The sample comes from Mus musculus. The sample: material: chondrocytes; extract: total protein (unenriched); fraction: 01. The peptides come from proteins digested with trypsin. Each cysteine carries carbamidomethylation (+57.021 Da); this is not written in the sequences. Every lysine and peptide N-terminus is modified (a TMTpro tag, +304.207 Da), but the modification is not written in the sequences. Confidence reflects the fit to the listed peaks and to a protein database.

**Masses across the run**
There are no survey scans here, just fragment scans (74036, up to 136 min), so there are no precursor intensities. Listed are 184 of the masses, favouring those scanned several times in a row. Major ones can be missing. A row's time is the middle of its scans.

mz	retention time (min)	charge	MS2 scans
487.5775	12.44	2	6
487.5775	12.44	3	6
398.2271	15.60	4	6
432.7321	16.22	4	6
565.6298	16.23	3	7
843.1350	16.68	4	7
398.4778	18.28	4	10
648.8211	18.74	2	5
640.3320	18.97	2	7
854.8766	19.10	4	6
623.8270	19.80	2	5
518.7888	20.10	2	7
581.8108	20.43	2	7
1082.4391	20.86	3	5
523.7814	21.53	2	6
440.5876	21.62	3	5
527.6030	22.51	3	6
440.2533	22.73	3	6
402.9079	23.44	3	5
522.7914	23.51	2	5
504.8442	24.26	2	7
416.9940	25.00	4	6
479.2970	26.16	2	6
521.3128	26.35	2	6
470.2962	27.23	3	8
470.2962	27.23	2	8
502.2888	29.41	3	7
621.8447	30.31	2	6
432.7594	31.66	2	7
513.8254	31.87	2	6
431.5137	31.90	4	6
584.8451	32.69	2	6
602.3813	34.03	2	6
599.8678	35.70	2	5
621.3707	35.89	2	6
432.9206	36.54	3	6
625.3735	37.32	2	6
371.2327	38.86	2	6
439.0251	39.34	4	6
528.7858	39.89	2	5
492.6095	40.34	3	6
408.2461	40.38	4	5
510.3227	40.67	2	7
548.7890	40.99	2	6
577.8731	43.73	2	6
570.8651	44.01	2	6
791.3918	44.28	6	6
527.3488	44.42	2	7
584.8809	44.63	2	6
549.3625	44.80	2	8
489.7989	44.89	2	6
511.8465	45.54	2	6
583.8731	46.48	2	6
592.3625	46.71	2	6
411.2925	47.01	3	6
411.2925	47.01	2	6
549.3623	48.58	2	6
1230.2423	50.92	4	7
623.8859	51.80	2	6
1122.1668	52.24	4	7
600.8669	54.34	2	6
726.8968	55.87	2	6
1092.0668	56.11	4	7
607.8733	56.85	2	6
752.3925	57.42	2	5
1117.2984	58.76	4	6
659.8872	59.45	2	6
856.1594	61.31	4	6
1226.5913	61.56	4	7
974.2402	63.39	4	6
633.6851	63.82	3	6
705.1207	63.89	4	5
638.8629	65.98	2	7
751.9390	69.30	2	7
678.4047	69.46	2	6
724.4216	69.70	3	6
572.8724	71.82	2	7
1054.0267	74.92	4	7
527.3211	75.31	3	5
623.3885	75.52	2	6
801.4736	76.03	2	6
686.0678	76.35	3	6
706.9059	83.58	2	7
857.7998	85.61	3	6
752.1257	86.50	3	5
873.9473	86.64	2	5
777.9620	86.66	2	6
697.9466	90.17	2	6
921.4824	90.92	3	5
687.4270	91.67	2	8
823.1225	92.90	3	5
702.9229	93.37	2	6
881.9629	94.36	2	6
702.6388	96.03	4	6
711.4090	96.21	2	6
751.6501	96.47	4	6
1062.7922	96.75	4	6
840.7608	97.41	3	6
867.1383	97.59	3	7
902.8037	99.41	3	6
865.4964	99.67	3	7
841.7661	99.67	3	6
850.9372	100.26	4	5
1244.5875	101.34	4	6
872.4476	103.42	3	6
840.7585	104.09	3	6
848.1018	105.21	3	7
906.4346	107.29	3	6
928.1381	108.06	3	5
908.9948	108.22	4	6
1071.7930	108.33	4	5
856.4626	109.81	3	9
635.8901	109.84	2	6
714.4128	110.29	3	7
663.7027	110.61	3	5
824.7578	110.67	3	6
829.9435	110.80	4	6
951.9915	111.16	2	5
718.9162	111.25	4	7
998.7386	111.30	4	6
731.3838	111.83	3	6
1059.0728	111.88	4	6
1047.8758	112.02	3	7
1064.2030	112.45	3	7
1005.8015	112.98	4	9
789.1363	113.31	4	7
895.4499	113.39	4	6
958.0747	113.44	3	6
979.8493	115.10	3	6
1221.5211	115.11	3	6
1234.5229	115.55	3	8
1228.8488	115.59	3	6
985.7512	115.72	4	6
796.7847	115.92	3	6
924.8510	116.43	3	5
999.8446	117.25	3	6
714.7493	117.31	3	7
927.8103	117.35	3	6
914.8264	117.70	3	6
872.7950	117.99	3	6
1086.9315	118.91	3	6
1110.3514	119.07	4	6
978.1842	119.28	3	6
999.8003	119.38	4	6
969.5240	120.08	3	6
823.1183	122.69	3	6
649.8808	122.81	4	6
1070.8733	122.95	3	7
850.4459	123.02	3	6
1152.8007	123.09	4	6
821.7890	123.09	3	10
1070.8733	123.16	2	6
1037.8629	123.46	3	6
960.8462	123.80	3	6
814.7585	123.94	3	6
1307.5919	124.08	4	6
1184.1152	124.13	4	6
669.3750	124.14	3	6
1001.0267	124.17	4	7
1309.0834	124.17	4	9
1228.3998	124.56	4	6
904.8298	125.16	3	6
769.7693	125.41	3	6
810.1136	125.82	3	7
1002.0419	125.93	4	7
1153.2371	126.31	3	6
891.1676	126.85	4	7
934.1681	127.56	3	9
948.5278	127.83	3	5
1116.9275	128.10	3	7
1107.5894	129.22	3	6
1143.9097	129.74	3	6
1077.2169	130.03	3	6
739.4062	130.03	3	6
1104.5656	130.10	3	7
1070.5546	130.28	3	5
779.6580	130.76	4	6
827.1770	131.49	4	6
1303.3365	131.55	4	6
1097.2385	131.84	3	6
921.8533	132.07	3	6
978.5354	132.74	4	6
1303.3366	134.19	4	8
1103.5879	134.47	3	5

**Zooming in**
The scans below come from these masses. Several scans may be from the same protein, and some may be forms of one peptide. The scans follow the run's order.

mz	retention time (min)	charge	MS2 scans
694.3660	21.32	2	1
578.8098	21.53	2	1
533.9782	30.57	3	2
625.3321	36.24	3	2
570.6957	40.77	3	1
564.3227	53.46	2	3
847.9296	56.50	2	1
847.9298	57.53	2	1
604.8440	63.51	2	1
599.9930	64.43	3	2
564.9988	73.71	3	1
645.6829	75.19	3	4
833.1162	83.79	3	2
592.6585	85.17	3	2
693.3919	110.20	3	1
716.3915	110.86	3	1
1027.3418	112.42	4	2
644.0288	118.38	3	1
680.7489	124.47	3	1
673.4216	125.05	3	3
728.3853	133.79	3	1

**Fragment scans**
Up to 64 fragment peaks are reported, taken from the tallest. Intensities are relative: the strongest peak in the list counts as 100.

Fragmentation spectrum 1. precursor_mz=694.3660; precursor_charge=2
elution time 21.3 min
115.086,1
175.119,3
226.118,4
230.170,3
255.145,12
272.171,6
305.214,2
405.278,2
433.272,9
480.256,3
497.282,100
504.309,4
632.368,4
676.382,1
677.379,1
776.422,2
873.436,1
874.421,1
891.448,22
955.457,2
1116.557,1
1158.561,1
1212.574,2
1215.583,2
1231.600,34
Assignment: QAQGSDPQPR
Confidence in the match: firm, 99%
Not ruled out: none close
From: Sphingomyelin phosphodiesterase 4 (Smpd4, Q6ZPR5)
Assigned peaks: 175.119 y1, 226.118 int PQ, 255.145 y2-NH3, 272.171 y2, 305.214 cleaved tag, 405.278 a1, 433.272 b1, 480.256 y4-NH3, 497.282 y4, 504.309 b2, 632.368 b3, 776.422 b5, 873.436 b6-H2O, 874.421 b6-NH3, 891.448 b6, 955.457 y9, 1116.557 b8

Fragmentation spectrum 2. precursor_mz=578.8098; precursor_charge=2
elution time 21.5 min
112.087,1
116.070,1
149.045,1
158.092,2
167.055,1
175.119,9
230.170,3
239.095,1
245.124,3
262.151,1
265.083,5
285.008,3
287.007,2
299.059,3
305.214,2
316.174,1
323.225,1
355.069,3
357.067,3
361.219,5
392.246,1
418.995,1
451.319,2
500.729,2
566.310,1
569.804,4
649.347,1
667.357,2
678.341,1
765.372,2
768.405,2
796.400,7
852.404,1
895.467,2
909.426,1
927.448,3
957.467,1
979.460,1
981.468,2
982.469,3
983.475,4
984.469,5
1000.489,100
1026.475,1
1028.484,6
Assignment: SSSTEVSR
Confidence in the match: firm, 99%
Not ruled out: none close
From: SAFB-like transcription modulator (Sltm, Q8CH25)
Assigned peaks: 112.087 imm R-NH3, 158.092 y1-NH3, 175.119 y1, 245.124 y2-NH3, 262.151 y2, 305.214 cleaved tag, 361.219 y3, 392.246 b1, 566.310 b3, 569.804 precursor-H2O(2+), 649.347 b4-H2O, 667.357 b4, 678.341 y6, 765.372 y7, 768.405 a5, 796.400 b5, 895.467 b6

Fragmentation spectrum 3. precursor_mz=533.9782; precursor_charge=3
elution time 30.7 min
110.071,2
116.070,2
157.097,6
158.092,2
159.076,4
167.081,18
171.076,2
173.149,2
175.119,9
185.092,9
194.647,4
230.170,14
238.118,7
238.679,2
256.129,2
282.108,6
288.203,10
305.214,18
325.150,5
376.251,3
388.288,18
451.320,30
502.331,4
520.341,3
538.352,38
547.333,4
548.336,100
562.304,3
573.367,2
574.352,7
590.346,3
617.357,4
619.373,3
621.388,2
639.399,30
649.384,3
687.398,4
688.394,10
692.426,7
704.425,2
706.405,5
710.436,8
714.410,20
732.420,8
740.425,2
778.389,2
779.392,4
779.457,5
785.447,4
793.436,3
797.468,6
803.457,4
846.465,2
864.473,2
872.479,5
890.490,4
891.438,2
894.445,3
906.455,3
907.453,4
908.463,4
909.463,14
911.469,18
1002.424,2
Assignment: no peptide assigned

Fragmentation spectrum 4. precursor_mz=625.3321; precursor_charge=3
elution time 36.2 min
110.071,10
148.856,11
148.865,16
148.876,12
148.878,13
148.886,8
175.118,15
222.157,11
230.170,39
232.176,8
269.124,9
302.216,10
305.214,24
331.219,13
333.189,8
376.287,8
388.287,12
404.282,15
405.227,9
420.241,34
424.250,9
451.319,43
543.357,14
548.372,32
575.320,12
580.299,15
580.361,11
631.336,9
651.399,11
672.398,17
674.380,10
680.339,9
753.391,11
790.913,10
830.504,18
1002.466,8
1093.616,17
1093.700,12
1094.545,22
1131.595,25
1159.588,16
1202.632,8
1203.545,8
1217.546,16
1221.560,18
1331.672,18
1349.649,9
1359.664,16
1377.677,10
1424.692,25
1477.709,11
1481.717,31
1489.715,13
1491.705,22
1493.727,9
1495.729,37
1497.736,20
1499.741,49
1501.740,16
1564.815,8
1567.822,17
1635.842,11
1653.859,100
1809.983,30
Assignment: VREM(+15.99)EEEAEK
Confidence in the match: good, 90%
Not ruled out: none close
From: Polyadenylate-binding protein 2 (Pabpn1, Q8CCS6)
Assigned peaks: 305.214 cleaved tag, 376.287 a1, 404.282 b1, 451.319 y1, 543.357 b2-NH3, 580.361 y2, 651.399 y3, 672.398 b3-NH3, 1094.545 b6, 1159.588 b7-CH4SO, 1359.664 b9-CH4SO

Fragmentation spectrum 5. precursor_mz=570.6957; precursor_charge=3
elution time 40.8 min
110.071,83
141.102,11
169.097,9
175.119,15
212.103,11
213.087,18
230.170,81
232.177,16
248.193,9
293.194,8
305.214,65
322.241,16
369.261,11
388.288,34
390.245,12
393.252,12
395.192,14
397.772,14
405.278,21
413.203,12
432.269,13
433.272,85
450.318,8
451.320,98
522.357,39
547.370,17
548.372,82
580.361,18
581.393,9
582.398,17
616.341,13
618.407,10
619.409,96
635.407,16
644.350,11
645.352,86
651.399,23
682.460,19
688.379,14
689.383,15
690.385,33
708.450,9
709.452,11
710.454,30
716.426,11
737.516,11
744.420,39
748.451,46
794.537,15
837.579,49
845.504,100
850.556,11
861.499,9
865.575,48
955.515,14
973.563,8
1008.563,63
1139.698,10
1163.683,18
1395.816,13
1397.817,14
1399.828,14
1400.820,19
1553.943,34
Assignment: KGAPPAEK
Confidence in the match: firm, 99%
Not ruled out: none close
From: Guanine nucleotide-exchange factor SEC12 (Preb, Q9WUQ2)
Assigned peaks: 305.214 cleaved tag, 369.261 b1(2+), 395.192 int PPAE, 397.772 b2(2+), 451.320 y1, 580.361 y2, 651.399 y3, 737.516 b1, 748.451 y4, 794.537 b2, 837.579 a3, 845.504 y5, 865.575 b3, 973.563 y7

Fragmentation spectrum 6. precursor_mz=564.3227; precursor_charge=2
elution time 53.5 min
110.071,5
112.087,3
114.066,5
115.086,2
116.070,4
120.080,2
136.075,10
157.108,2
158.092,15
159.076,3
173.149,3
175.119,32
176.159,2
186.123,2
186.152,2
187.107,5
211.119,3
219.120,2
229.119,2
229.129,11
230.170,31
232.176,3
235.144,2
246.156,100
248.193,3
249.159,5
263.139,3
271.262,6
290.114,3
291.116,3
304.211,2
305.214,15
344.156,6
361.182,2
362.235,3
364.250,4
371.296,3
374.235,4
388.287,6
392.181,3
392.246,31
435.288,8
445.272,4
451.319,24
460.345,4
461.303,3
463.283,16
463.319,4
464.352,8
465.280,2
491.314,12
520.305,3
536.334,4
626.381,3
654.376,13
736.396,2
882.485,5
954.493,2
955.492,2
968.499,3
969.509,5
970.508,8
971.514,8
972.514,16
Assignment: SVYIDAR
Confidence in the match: firm, 99%
Not ruled out: none close
From: Zinc finger CCCH domain-containing protein 15 (Zc3h15, Q3TIV5)
Assigned peaks: 112.087 imm R-NH3, 136.075 imm Y, 157.108 y1-H2O, 158.092 y1-NH3, 175.119 y1, 229.119 int ID, 229.129 y2-NH3, 235.144 int VY-CO, 246.156 y2, 263.139 int VY, 305.214 cleaved tag, 344.156 y3-NH3, 361.182 y3, 364.250 a1, 392.181 int YID, 392.246 b1, 463.319 a2, 491.314 b2, 626.381 a3, 654.376 b3, 736.396 y6, 882.485 b5

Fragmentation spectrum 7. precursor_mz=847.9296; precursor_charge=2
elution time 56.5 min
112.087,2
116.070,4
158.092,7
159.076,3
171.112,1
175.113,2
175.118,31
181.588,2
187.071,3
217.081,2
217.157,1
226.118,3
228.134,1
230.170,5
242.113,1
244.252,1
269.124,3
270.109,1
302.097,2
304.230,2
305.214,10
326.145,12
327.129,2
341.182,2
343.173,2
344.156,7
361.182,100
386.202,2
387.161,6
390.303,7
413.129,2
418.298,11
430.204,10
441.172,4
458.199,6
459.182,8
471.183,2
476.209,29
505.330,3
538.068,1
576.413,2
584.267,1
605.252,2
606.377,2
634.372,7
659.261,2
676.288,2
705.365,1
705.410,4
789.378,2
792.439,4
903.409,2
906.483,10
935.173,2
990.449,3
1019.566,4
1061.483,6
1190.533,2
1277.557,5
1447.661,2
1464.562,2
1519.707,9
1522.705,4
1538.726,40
Assignment: LSEASGGLAEN(+0.98)GER
Confidence in the match: firm, 99%
Not ruled out: none close
From: Zinc finger CCCH domain-containing protein 15 (Zc3h15, Q3TIV5)
Assigned peaks: 112.087 imm R-NH3, 158.092 y1-NH3, 159.076 int AS, 171.112 int GL, 175.118 y1, 187.071 int GE, 217.081 int SE, 228.134 int GGL, 302.097 int EN(+0.98)G, 305.214 cleaved tag, 343.173 y3-H2O, 344.156 y3-NH3, 361.182 y3, 390.303 a1, 418.298 b1, 458.199 y4-H2O, 459.182 y4-NH3, 476.209 y4, 505.330 b2, 605.252 y5, 606.377 a3, 634.372 b3, 659.261 y6-NH3, 676.288 y6, 705.410 b4, 789.378 y7, 792.439 b5, 903.409 y9, 906.483 b7, 990.449 y10, 1019.566 b8, 1061.483 y11, 1190.533 y12, 1277.557 y13

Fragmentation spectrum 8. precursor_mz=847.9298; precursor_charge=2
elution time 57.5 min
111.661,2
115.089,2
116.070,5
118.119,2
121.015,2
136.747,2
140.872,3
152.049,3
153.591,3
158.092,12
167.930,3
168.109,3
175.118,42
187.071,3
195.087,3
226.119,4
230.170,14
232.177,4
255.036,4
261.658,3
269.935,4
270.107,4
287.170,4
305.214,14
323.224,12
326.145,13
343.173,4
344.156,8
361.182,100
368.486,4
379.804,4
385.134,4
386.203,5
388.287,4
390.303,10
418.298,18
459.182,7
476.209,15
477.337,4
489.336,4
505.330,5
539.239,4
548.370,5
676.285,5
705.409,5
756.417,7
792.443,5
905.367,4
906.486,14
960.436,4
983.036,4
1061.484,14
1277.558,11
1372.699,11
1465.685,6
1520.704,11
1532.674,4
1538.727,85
The same precursor as scan 7. The peaks in common include scan 7's b5, b7, y1, y3, y4, y6, y11 and y13.
Assignment: LSEASGGLAEN(+0.98)GER
Confidence in the match: firm, 99%
Not ruled out: none close
From: Zinc finger CCCH domain-containing protein 15 (Zc3h15, Q3TIV5)
Assigned peaks: 158.092 y1-NH3, 175.118 y1, 187.071 int GE, 305.214 cleaved tag, 343.173 y3-H2O, 344.156 y3-NH3, 361.182 y3, 390.303 a1, 418.298 b1, 459.182 y4-NH3, 476.209 y4, 477.337 a2, 505.330 b2, 676.285 y6, 705.409 b4, 792.443 b5, 906.486 b7, 1061.484 y11, 1277.558 y13

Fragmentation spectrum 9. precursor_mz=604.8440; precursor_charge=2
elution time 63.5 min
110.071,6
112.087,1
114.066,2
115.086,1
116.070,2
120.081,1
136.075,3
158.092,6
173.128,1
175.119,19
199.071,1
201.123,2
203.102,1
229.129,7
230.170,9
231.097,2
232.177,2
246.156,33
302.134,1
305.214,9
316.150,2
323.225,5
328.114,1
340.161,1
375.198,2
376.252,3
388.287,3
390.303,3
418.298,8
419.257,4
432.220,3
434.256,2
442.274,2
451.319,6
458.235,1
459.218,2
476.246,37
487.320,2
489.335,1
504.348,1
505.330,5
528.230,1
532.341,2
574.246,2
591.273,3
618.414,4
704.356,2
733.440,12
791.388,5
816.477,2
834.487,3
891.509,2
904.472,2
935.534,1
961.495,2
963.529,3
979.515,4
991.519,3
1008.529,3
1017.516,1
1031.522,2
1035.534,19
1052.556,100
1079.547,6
Assignment: LSLDTEAR
Confidence in the match: firm, 99%
Not ruled out: none close
From: SAFB-like transcription modulator (Sltm, Q8CH25)
Assigned peaks: 112.087 imm R-NH3, 158.092 y1-NH3, 173.128 int SL-CO, 175.119 y1, 201.123 int SL, 203.102 int TE-CO, 229.129 y2-NH3, 231.097 int TE, 246.156 y2, 302.134 int TEA, 305.214 cleaved tag, 316.150 int SLD, 375.198 y3, 390.303 a1, 418.298 b1, 458.235 y4-H2O, 459.218 y4-NH3, 476.246 y4, 487.320 b2-H2O, 505.330 b2, 574.246 y5-NH3, 591.273 y5, 618.414 b3, 704.356 y6, 733.440 b4, 791.388 y7, 816.477 b5-H2O, 834.487 b5, 935.534 a6, 963.529 b6

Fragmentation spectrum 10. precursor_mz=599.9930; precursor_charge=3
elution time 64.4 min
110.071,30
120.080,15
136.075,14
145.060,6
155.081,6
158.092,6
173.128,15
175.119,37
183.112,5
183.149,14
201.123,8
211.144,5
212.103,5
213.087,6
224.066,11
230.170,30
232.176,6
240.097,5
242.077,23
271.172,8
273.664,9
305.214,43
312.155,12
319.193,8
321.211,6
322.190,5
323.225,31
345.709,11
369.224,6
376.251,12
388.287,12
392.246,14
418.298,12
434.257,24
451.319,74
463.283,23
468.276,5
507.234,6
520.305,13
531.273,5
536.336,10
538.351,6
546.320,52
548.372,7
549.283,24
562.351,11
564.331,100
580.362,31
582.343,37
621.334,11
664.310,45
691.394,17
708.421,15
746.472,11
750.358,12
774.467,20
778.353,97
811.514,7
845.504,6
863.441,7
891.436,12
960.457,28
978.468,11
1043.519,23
Assignment: none found

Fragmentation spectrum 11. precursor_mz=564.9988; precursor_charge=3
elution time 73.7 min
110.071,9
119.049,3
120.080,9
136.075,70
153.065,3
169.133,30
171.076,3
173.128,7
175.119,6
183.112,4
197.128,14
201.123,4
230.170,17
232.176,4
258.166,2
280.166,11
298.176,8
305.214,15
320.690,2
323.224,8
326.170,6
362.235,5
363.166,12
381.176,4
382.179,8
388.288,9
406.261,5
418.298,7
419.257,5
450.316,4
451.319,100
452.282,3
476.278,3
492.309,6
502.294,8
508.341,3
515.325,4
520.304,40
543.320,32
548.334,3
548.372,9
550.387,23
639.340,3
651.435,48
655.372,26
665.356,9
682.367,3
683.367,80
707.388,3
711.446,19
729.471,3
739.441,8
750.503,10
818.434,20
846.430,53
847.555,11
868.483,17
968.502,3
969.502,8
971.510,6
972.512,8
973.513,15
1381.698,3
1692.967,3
Assignment: GGTYYPVTVK
Confidence in the match: firm, 99%
Not ruled out: none close
From: Methylcrotonoyl-CoA carboxylase beta chain, mitochondrial (Mccc2, Q3ULD5)
Assigned peaks: 136.075 imm Y, 169.133 int PV-CO, 173.128 int VT-CO, 183.112 int VT-H2O, 197.128 int PV, 201.123 int VT, 280.166 int PVT-H2O, 298.176 int PVT, 305.214 cleaved tag, 362.235 b1, 419.257 b2, 451.319 y1, 492.309 a3, 502.294 b3-H2O, 520.304 b3, 550.387 y2, 651.435 y3, 655.372 a4, 665.356 b4-H2O, 683.367 b4, 750.503 y4, 818.434 a5, 846.430 b5, 847.555 y5

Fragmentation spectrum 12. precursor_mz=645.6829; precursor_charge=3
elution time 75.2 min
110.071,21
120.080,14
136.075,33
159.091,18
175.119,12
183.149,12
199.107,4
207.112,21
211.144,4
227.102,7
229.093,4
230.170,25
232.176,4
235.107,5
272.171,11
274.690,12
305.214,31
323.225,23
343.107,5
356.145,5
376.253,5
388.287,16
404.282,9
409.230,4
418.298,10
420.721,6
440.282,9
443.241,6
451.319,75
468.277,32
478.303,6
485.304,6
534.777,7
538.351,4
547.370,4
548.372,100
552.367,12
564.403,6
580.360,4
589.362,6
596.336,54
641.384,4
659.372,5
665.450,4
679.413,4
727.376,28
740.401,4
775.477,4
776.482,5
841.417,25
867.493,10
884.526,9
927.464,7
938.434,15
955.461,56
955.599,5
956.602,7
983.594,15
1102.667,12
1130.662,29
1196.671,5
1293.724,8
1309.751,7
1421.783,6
Assignment: YQMNNISTMPK
Confidence in the match: firm, 99%
Not ruled out: none close
From: Tight junction protein 1 (Tjp1, P39447)
Assigned peaks: 136.075 imm Y, 229.093 int NN, 274.690 y2(2+), 305.214 cleaved tag, 440.282 a1, 451.319 y1, 468.277 b1, 548.372 y2, 596.336 b2, 679.413 y3, 727.376 b3, 841.417 b4, 867.493 y5, 927.464 a5, 938.434 b5-NH3, 955.461 b5

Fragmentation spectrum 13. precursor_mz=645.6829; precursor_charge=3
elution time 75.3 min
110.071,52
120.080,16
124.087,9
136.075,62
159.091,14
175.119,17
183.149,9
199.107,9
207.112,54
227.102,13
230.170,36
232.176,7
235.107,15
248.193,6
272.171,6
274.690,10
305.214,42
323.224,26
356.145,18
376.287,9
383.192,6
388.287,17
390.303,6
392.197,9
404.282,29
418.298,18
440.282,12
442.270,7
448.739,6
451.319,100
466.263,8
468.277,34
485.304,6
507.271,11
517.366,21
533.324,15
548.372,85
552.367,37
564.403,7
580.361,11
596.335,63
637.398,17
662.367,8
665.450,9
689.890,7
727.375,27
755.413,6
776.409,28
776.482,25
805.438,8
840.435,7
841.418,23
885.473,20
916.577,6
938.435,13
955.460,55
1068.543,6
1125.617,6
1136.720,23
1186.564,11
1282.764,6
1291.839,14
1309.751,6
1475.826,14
The same precursor as scan 12 and at about the same time. Recurring here: that scan's b1, b2, b3, b4, b5, y1, y2 and y2(2+).
Assignment: YQMNNISTMPK
Confidence in the match: firm, 99%
Not ruled out: none close
From: Tight junction protein 1 (Tjp1, P39447)
Assigned peaks: 136.075 imm Y, 274.690 y2(2+), 305.214 cleaved tag, 440.282 a1, 451.319 y1, 468.277 b1, 548.372 y2, 596.335 b2, 727.375 b3, 841.418 b4, 938.435 b5-NH3, 955.460 b5, 1068.543 b6

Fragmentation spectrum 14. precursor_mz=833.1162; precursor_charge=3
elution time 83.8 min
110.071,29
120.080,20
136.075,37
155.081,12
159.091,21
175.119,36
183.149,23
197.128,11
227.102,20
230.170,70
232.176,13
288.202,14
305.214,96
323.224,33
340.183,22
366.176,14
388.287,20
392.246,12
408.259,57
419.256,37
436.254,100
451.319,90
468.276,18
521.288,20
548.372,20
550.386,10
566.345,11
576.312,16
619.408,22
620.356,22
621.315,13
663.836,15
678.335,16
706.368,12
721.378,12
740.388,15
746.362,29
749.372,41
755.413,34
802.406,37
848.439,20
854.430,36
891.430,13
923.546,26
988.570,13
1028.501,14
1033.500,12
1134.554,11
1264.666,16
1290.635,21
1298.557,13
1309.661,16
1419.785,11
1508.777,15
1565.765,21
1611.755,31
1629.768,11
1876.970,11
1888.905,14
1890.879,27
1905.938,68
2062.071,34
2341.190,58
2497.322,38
Assignment: MPIESSENPERPFLDK
Confidence in the match: good, 90%
Not ruled out: none close
From: Cyclin-T1 (Ccnt1, Q9QWV9)
Assigned peaks: 120.080 imm F, 305.214 cleaved tag, 340.183 int PIE, 408.259 a1, 436.254 b1, 451.319 y1, 566.345 y2, 923.546 y5, 1419.785 y9, 2062.071 y15, 2497.322 precursor

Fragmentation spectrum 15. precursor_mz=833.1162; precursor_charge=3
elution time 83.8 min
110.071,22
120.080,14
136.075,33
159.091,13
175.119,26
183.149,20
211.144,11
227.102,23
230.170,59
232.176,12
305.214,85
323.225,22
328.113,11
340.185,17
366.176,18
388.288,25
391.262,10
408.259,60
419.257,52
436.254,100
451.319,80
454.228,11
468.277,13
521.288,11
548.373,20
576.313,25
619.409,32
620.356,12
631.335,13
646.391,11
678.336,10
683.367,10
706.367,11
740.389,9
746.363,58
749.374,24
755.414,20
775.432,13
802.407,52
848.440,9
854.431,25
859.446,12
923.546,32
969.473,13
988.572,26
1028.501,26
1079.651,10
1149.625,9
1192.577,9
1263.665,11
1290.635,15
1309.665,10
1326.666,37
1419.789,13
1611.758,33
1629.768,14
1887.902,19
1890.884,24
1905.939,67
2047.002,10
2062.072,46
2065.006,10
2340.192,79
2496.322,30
Same precursor as scan 14 and at about the same time. Recurring here: scan 14's b1, y1, y5, y9 and y15.
Assignment: MPIESSENPERPFLDK
Confidence in the match: firm, 99%
Not ruled out: none close
From: Cyclin-T1 (Ccnt1, Q9QWV9)
Assigned peaks: 120.080 imm F, 305.214 cleaved tag, 340.185 int PIE, 408.259 a1, 436.254 b1, 451.319 y1, 646.391 b3, 775.432 b4, 923.546 y5, 1079.651 y6, 1192.577 b8, 1419.789 y9, 2047.002 b15, 2062.072 y15

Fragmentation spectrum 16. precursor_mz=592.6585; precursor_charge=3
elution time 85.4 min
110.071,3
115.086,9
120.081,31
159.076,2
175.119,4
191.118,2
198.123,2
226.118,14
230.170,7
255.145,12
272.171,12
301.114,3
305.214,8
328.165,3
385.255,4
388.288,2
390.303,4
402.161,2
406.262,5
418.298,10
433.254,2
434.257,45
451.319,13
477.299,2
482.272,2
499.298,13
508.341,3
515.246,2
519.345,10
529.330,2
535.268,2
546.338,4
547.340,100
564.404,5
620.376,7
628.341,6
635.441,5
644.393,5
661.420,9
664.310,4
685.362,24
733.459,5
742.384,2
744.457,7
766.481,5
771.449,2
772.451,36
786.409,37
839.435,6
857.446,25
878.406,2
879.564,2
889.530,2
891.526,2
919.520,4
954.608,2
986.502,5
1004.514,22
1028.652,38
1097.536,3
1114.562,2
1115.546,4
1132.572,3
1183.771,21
Assignment: ELPQFATGENLPR
Confidence in the match: firm, 99%
Not ruled out: none close
From: Apoptosis inhibitor 5 (Api5, O35841)
Assigned peaks: 120.081 imm F, 159.076 int TG, 175.119 y1, 198.123 int PQ-CO, 226.118 int PQ, 255.145 y2-NH3, 272.171 y2, 301.114 int GEN, 305.214 cleaved tag, 385.255 y3, 402.161 int TGEN, 406.262 a1, 434.257 b1, 482.272 y4-NH3, 499.298 y4, 519.345 a2, 529.330 b2-H2O, 547.340 b2, 628.341 y5, 644.393 b3, 685.362 y6, 744.457 a4, 772.451 b4, 786.409 y7, 839.435 y8-H2O, 857.446 y8, 891.526 a5, 919.520 b5, 986.502 y9-H2O, 1004.514 y9, 1114.562 y10-H2O, 1115.546 y10-NH3, 1132.572 y10

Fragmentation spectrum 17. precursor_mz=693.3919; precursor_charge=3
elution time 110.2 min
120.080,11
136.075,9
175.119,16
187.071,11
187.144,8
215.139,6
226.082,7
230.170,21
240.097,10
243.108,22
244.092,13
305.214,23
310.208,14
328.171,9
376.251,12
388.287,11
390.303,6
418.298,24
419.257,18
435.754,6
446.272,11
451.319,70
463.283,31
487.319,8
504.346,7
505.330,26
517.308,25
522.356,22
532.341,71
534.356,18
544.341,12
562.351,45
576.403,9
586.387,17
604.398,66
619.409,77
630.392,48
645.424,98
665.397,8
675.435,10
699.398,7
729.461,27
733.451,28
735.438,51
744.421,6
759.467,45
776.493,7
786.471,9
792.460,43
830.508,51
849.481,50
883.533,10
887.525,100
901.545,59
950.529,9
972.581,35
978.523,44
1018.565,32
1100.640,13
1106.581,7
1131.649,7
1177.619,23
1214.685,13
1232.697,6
Assignment: ISVMGGEQAATVLATVAR
Confidence in the match: firm, 99%
Not ruled out: none close
From: Methylcrotonoyl-CoA carboxylase beta chain, mitochondrial (Mccc2, Q3ULD5)
Assigned peaks: 175.119 y1, 187.071 int GE, 226.082 int GGE-H2O, 244.092 int GGE, 305.214 cleaved tag, 390.303 a1, 418.298 b1, 446.272 y4, 487.319 b2-H2O, 505.330 b2, 517.308 y5, 576.403 a3, 586.387 b3-H2O, 604.398 b3, 630.392 y6, 729.461 y7, 735.438 b4, 792.460 b5, 830.508 y8, 849.481 b6, 883.533 y9-H2O, 901.545 y9, 950.529 a7, 972.581 y10, 978.523 b7, 1100.640 y11, 1106.581 b8, 1177.619 b9
Probably co-isolated: NLINQMLTINPAK (3+), giving 451.319 y1, 522.356 y2, 532.341 b2, 619.409 y3, 645.424 b3, 733.451 y4, 759.467 b4, 887.525 b5, 1018.565 b6, 1131.649 b7, 1232.697 b8

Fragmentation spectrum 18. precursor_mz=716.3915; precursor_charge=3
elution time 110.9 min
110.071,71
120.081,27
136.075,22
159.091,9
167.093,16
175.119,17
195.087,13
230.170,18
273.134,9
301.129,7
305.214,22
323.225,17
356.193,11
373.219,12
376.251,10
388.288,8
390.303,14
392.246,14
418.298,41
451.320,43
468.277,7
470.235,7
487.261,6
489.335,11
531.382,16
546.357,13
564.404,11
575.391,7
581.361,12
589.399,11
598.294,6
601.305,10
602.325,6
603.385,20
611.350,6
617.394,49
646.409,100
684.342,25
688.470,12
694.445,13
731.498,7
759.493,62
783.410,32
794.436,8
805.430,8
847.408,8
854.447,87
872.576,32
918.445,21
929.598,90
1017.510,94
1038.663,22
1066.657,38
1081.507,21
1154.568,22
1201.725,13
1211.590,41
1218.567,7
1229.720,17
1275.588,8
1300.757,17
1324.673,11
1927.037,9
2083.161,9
Assignment: ILDLLGHYAVM(+15.99)NNPTR
Confidence in the match: firm, 99%
Not ruled out: none close
From: Interleukin enhancer-binding factor 2 (Ilf2, Q9CXY6)
Assigned peaks: 110.071 imm H, 136.075 imm Y, 167.093 int GH-CO, 175.119 y1, 195.087 int GH, 273.134 int HY-CO, 301.129 int HY, 305.214 cleaved tag, 356.193 y3-NH3, 373.219 y3, 390.303 a1, 418.298 b1, 470.235 y4-NH3, 487.261 y4, 531.382 b2, 601.305 y5, 646.409 b3, 684.342 y6-CH4SO, 731.498 a4, 759.493 b4, 783.410 y7-CH4SO, 847.408 y7, 854.447 y8-CH4SO, 872.576 b5, 918.445 y8, 929.598 b6, 1017.510 y9-CH4SO, 1038.663 a7, 1066.657 b7, 1081.507 y9, 1154.568 y10-CH4SO, 1201.725 a8, 1211.590 y11-CH4SO, 1218.567 y10, 1229.720 b8, 1275.588 y11, 1300.757 b9, 1324.673 y12-CH4SO

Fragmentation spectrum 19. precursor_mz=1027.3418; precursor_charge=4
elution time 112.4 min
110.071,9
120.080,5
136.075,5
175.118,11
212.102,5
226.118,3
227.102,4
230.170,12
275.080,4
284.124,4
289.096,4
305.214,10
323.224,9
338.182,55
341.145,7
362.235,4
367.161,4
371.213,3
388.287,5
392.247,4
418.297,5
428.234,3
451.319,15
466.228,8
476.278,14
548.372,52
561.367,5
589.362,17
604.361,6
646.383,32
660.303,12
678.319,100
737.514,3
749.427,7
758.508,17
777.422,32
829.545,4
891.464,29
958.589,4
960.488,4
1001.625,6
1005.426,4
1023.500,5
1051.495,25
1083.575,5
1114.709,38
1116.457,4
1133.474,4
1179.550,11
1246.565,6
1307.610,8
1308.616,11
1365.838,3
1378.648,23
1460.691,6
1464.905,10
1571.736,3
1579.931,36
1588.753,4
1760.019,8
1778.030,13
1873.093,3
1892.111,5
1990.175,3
Assignment: KYTLPPGVDPTLVSSSLSPEGTLTVEAPLPK
Confidence in the match: good, 90%
Not ruled out: none close
From: Heat shock protein beta-1 (Hspb1, P14602)
Assigned peaks: 136.075 imm Y, 284.124 int PEG, 305.214 cleaved tag, 451.319 y1, 466.228 int PPGVD, 548.372 y2, 737.514 b1, 758.508 y4, 829.545 y5, 958.589 y6, 1001.625 b3, 1114.709 b4, 1365.838 b7, 1464.905 b8, 1579.931 b9, 1760.019 b11-H2O, 1778.030 b11, 1873.093 b12-H2O, 1990.175 b13

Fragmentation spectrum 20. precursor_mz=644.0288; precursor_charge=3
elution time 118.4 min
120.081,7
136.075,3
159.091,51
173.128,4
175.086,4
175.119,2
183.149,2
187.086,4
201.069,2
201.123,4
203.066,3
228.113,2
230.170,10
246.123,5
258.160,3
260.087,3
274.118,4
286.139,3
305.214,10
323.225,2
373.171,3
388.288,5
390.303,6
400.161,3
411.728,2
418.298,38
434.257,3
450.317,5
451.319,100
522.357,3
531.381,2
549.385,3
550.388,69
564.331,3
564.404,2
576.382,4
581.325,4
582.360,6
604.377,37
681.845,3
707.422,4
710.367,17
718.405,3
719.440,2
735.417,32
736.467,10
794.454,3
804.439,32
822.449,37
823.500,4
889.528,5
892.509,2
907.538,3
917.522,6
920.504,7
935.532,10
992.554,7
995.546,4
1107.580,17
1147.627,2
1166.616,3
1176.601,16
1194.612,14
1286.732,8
Assignment: LWMSLGDSWVK
Confidence in the match: firm, 99%
Not ruled out: none close
From: Epidermal growth factor receptor kinase substrate 8 (Eps8, Q08509)
Assigned peaks: 159.091 imm W, 173.128 int SL-CO, 201.123 int SL, 203.066 int DS, 246.123 int SW-CO, 260.087 int GDS, 274.118 int SW, 286.139 int LGD, 305.214 cleaved tag, 373.171 int SLGD, 390.303 a1, 418.298 b1, 451.319 y1, 550.388 y2, 576.382 a2, 604.377 b2, 707.422 a3, 719.440 y3-NH3, 735.417 b3, 736.467 y3, 794.454 a4, 804.439 b4-H2O, 822.449 b4, 823.500 y4, 907.538 a5, 917.522 b5-H2O, 935.532 b5, 992.554 b6, 995.546 y6, 1107.580 b7, 1166.616 a8, 1176.601 b8-H2O, 1194.612 b8

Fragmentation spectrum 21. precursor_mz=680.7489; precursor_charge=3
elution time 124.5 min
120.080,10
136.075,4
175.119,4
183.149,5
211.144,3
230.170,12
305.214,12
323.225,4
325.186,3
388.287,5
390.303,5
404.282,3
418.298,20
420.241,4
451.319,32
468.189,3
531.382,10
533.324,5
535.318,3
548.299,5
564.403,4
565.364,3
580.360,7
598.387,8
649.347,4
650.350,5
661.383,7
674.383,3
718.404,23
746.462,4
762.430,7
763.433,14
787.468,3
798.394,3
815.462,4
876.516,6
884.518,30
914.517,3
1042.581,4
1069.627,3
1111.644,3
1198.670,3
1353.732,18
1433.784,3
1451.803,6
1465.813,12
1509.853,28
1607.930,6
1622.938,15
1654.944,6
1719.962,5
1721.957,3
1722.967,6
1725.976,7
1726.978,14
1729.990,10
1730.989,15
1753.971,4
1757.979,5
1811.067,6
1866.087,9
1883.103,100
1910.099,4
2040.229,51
Assignment: none found

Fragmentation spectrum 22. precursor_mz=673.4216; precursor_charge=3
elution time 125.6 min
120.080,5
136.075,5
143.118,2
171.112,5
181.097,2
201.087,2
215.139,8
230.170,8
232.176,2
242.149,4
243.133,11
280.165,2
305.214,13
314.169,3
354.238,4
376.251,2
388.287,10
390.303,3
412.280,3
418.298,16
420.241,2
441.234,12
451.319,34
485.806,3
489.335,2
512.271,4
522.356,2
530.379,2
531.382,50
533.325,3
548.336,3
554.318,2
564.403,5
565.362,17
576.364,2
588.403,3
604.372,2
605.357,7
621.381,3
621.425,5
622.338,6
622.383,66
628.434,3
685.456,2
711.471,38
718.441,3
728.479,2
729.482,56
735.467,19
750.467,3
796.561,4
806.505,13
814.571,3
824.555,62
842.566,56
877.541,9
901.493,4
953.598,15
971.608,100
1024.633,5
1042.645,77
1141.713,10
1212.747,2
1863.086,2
Assignment: ILPTLEAVAALGNK
Confidence in the match: firm, 99%
Not ruled out: none close
From: Interleukin enhancer-binding factor 2 (Ilf2, Q9CXY6)
Assigned peaks: 143.118 int AV-CO, 171.112 int AV, 201.087 int EA, 215.139 int TL, 242.149 int AVA, 243.133 int LE, 305.214 cleaved tag, 314.169 int LEA, 390.303 a1, 418.298 b1, 441.234 int PTLE, 451.319 y1, 512.271 int PTLEA, 531.382 b2, 548.336 y2-NH3, 565.362 y2, 604.372 y3-H2O, 605.357 y3-NH3, 622.383 y3, 628.434 b3, 711.471 b4-H2O, 718.441 y4-NH3, 729.482 b4, 735.467 y4, 806.505 y5, 814.571 a5, 824.555 b5-H2O, 842.566 b5, 877.541 y6, 953.598 b6-H2O, 971.608 b6, 1024.633 b7-H2O, 1042.645 b7, 1141.713 b8, 1212.747 b9

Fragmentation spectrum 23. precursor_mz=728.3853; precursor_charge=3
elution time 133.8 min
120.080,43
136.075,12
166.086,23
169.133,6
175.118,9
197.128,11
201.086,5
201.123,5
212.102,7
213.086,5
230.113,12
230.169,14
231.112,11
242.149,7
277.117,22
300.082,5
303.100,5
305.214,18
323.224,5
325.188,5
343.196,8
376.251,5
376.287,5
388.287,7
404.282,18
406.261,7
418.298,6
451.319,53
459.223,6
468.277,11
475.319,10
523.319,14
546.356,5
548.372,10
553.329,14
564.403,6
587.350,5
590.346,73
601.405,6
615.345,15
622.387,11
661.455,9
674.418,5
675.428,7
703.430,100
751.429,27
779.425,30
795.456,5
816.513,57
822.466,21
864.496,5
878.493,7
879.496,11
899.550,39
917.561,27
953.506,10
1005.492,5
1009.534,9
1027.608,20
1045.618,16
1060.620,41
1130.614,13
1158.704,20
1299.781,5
Assignment: VADILTQLLQTDDSAEF
Confidence in the match: firm, 99%
Not ruled out: none close
From: Apoptosis inhibitor 5 (Api5, O35841)
Assigned peaks: 120.080 imm F, 166.086 y1, 201.086 int AE, 212.102 int TQ-H2O, 230.113 int TQ, 242.149 int QL, 277.117 y2-H2O, 305.214 cleaved tag, 325.188 int LTQ-H2O, 343.196 int LTQ, 376.287 a1, 404.282 b1, 475.319 b2, 590.346 b3, 703.430 b4, 816.513 b5, 899.550 b6-H2O, 917.561 b6, 1027.608 b7-H2O, 1045.618 b7, 1158.704 b8

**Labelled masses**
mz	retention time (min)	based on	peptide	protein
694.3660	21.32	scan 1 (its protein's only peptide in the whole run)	QAQGSDPQPR	Smpd4 (rests on one peptide)
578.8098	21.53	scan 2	SSSTEVSR	Sltm
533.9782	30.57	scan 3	unknown	-
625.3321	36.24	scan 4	VREM(+15.99)EEEAEK	Pabpn1
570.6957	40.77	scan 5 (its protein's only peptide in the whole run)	KGAPPAEK	Preb (rests on one peptide)
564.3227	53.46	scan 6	SVYIDAR	Zc3h15
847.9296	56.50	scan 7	LSEASGGLAEN(+0.98)GER	Zc3h15
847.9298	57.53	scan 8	LSEASGGLAEN(+0.98)GER	Zc3h15
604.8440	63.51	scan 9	LSLDTEAR	Sltm
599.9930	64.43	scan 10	unknown	-
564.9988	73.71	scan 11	GGTYYPVTVK	Mccc2
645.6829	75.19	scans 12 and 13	YQMNNISTMPK	Tjp1
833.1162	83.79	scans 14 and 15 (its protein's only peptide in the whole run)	MPIESSENPERPFLDK	Ccnt1 (rests on one peptide)
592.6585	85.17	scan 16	ELPQFATGENLPR	Api5
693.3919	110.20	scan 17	ISVMGGEQAATVLATVAR	Mccc2
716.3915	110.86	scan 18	ILDLLGHYAVM(+15.99)NNPTR	Ilf2
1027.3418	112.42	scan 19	KYTLPPGVDPTLVSSSLSPEGTLTVEAPLPK	Hspb1
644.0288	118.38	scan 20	LWMSLGDSWVK	Eps8
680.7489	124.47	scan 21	unknown	-
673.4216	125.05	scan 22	ILPTLEAVAALGNK	Ilf2
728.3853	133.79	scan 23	VADILTQLLQTDDSAEF	Api5

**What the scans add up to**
- Scans 2 and 9: 2 peptides of SAFB-like transcription modulator (Sltm, Q8CH25). These scans cover residues 433-440 and 746-753 of its 1031 residues.
- Scans 6, 7 and 8: 2 peptides of Zinc finger CCCH domain-containing protein 15 (Zc3h15, Q3TIV5). These scans cover residues 135-141 and 367-380 of its 426 residues.
- Scans 11 and 17: 2 peptides of Methylcrotonoyl-CoA carboxylase beta chain, mitochondrial (Mccc2, Q3ULD5). These scans cover residues 142-151 and 470-487 of its 563 residues.
- Scans 16 and 23: 2 peptides of Apoptosis inhibitor 5 (Api5, O35841). These scans cover residues 85-114 of its 504 residues.
- Scans 18 and 22: 2 peptides of Interleukin enhancer-binding factor 2 (Ilf2, Q9CXY6). These scans cover residues 128-141 and 244-259 of its 390 residues.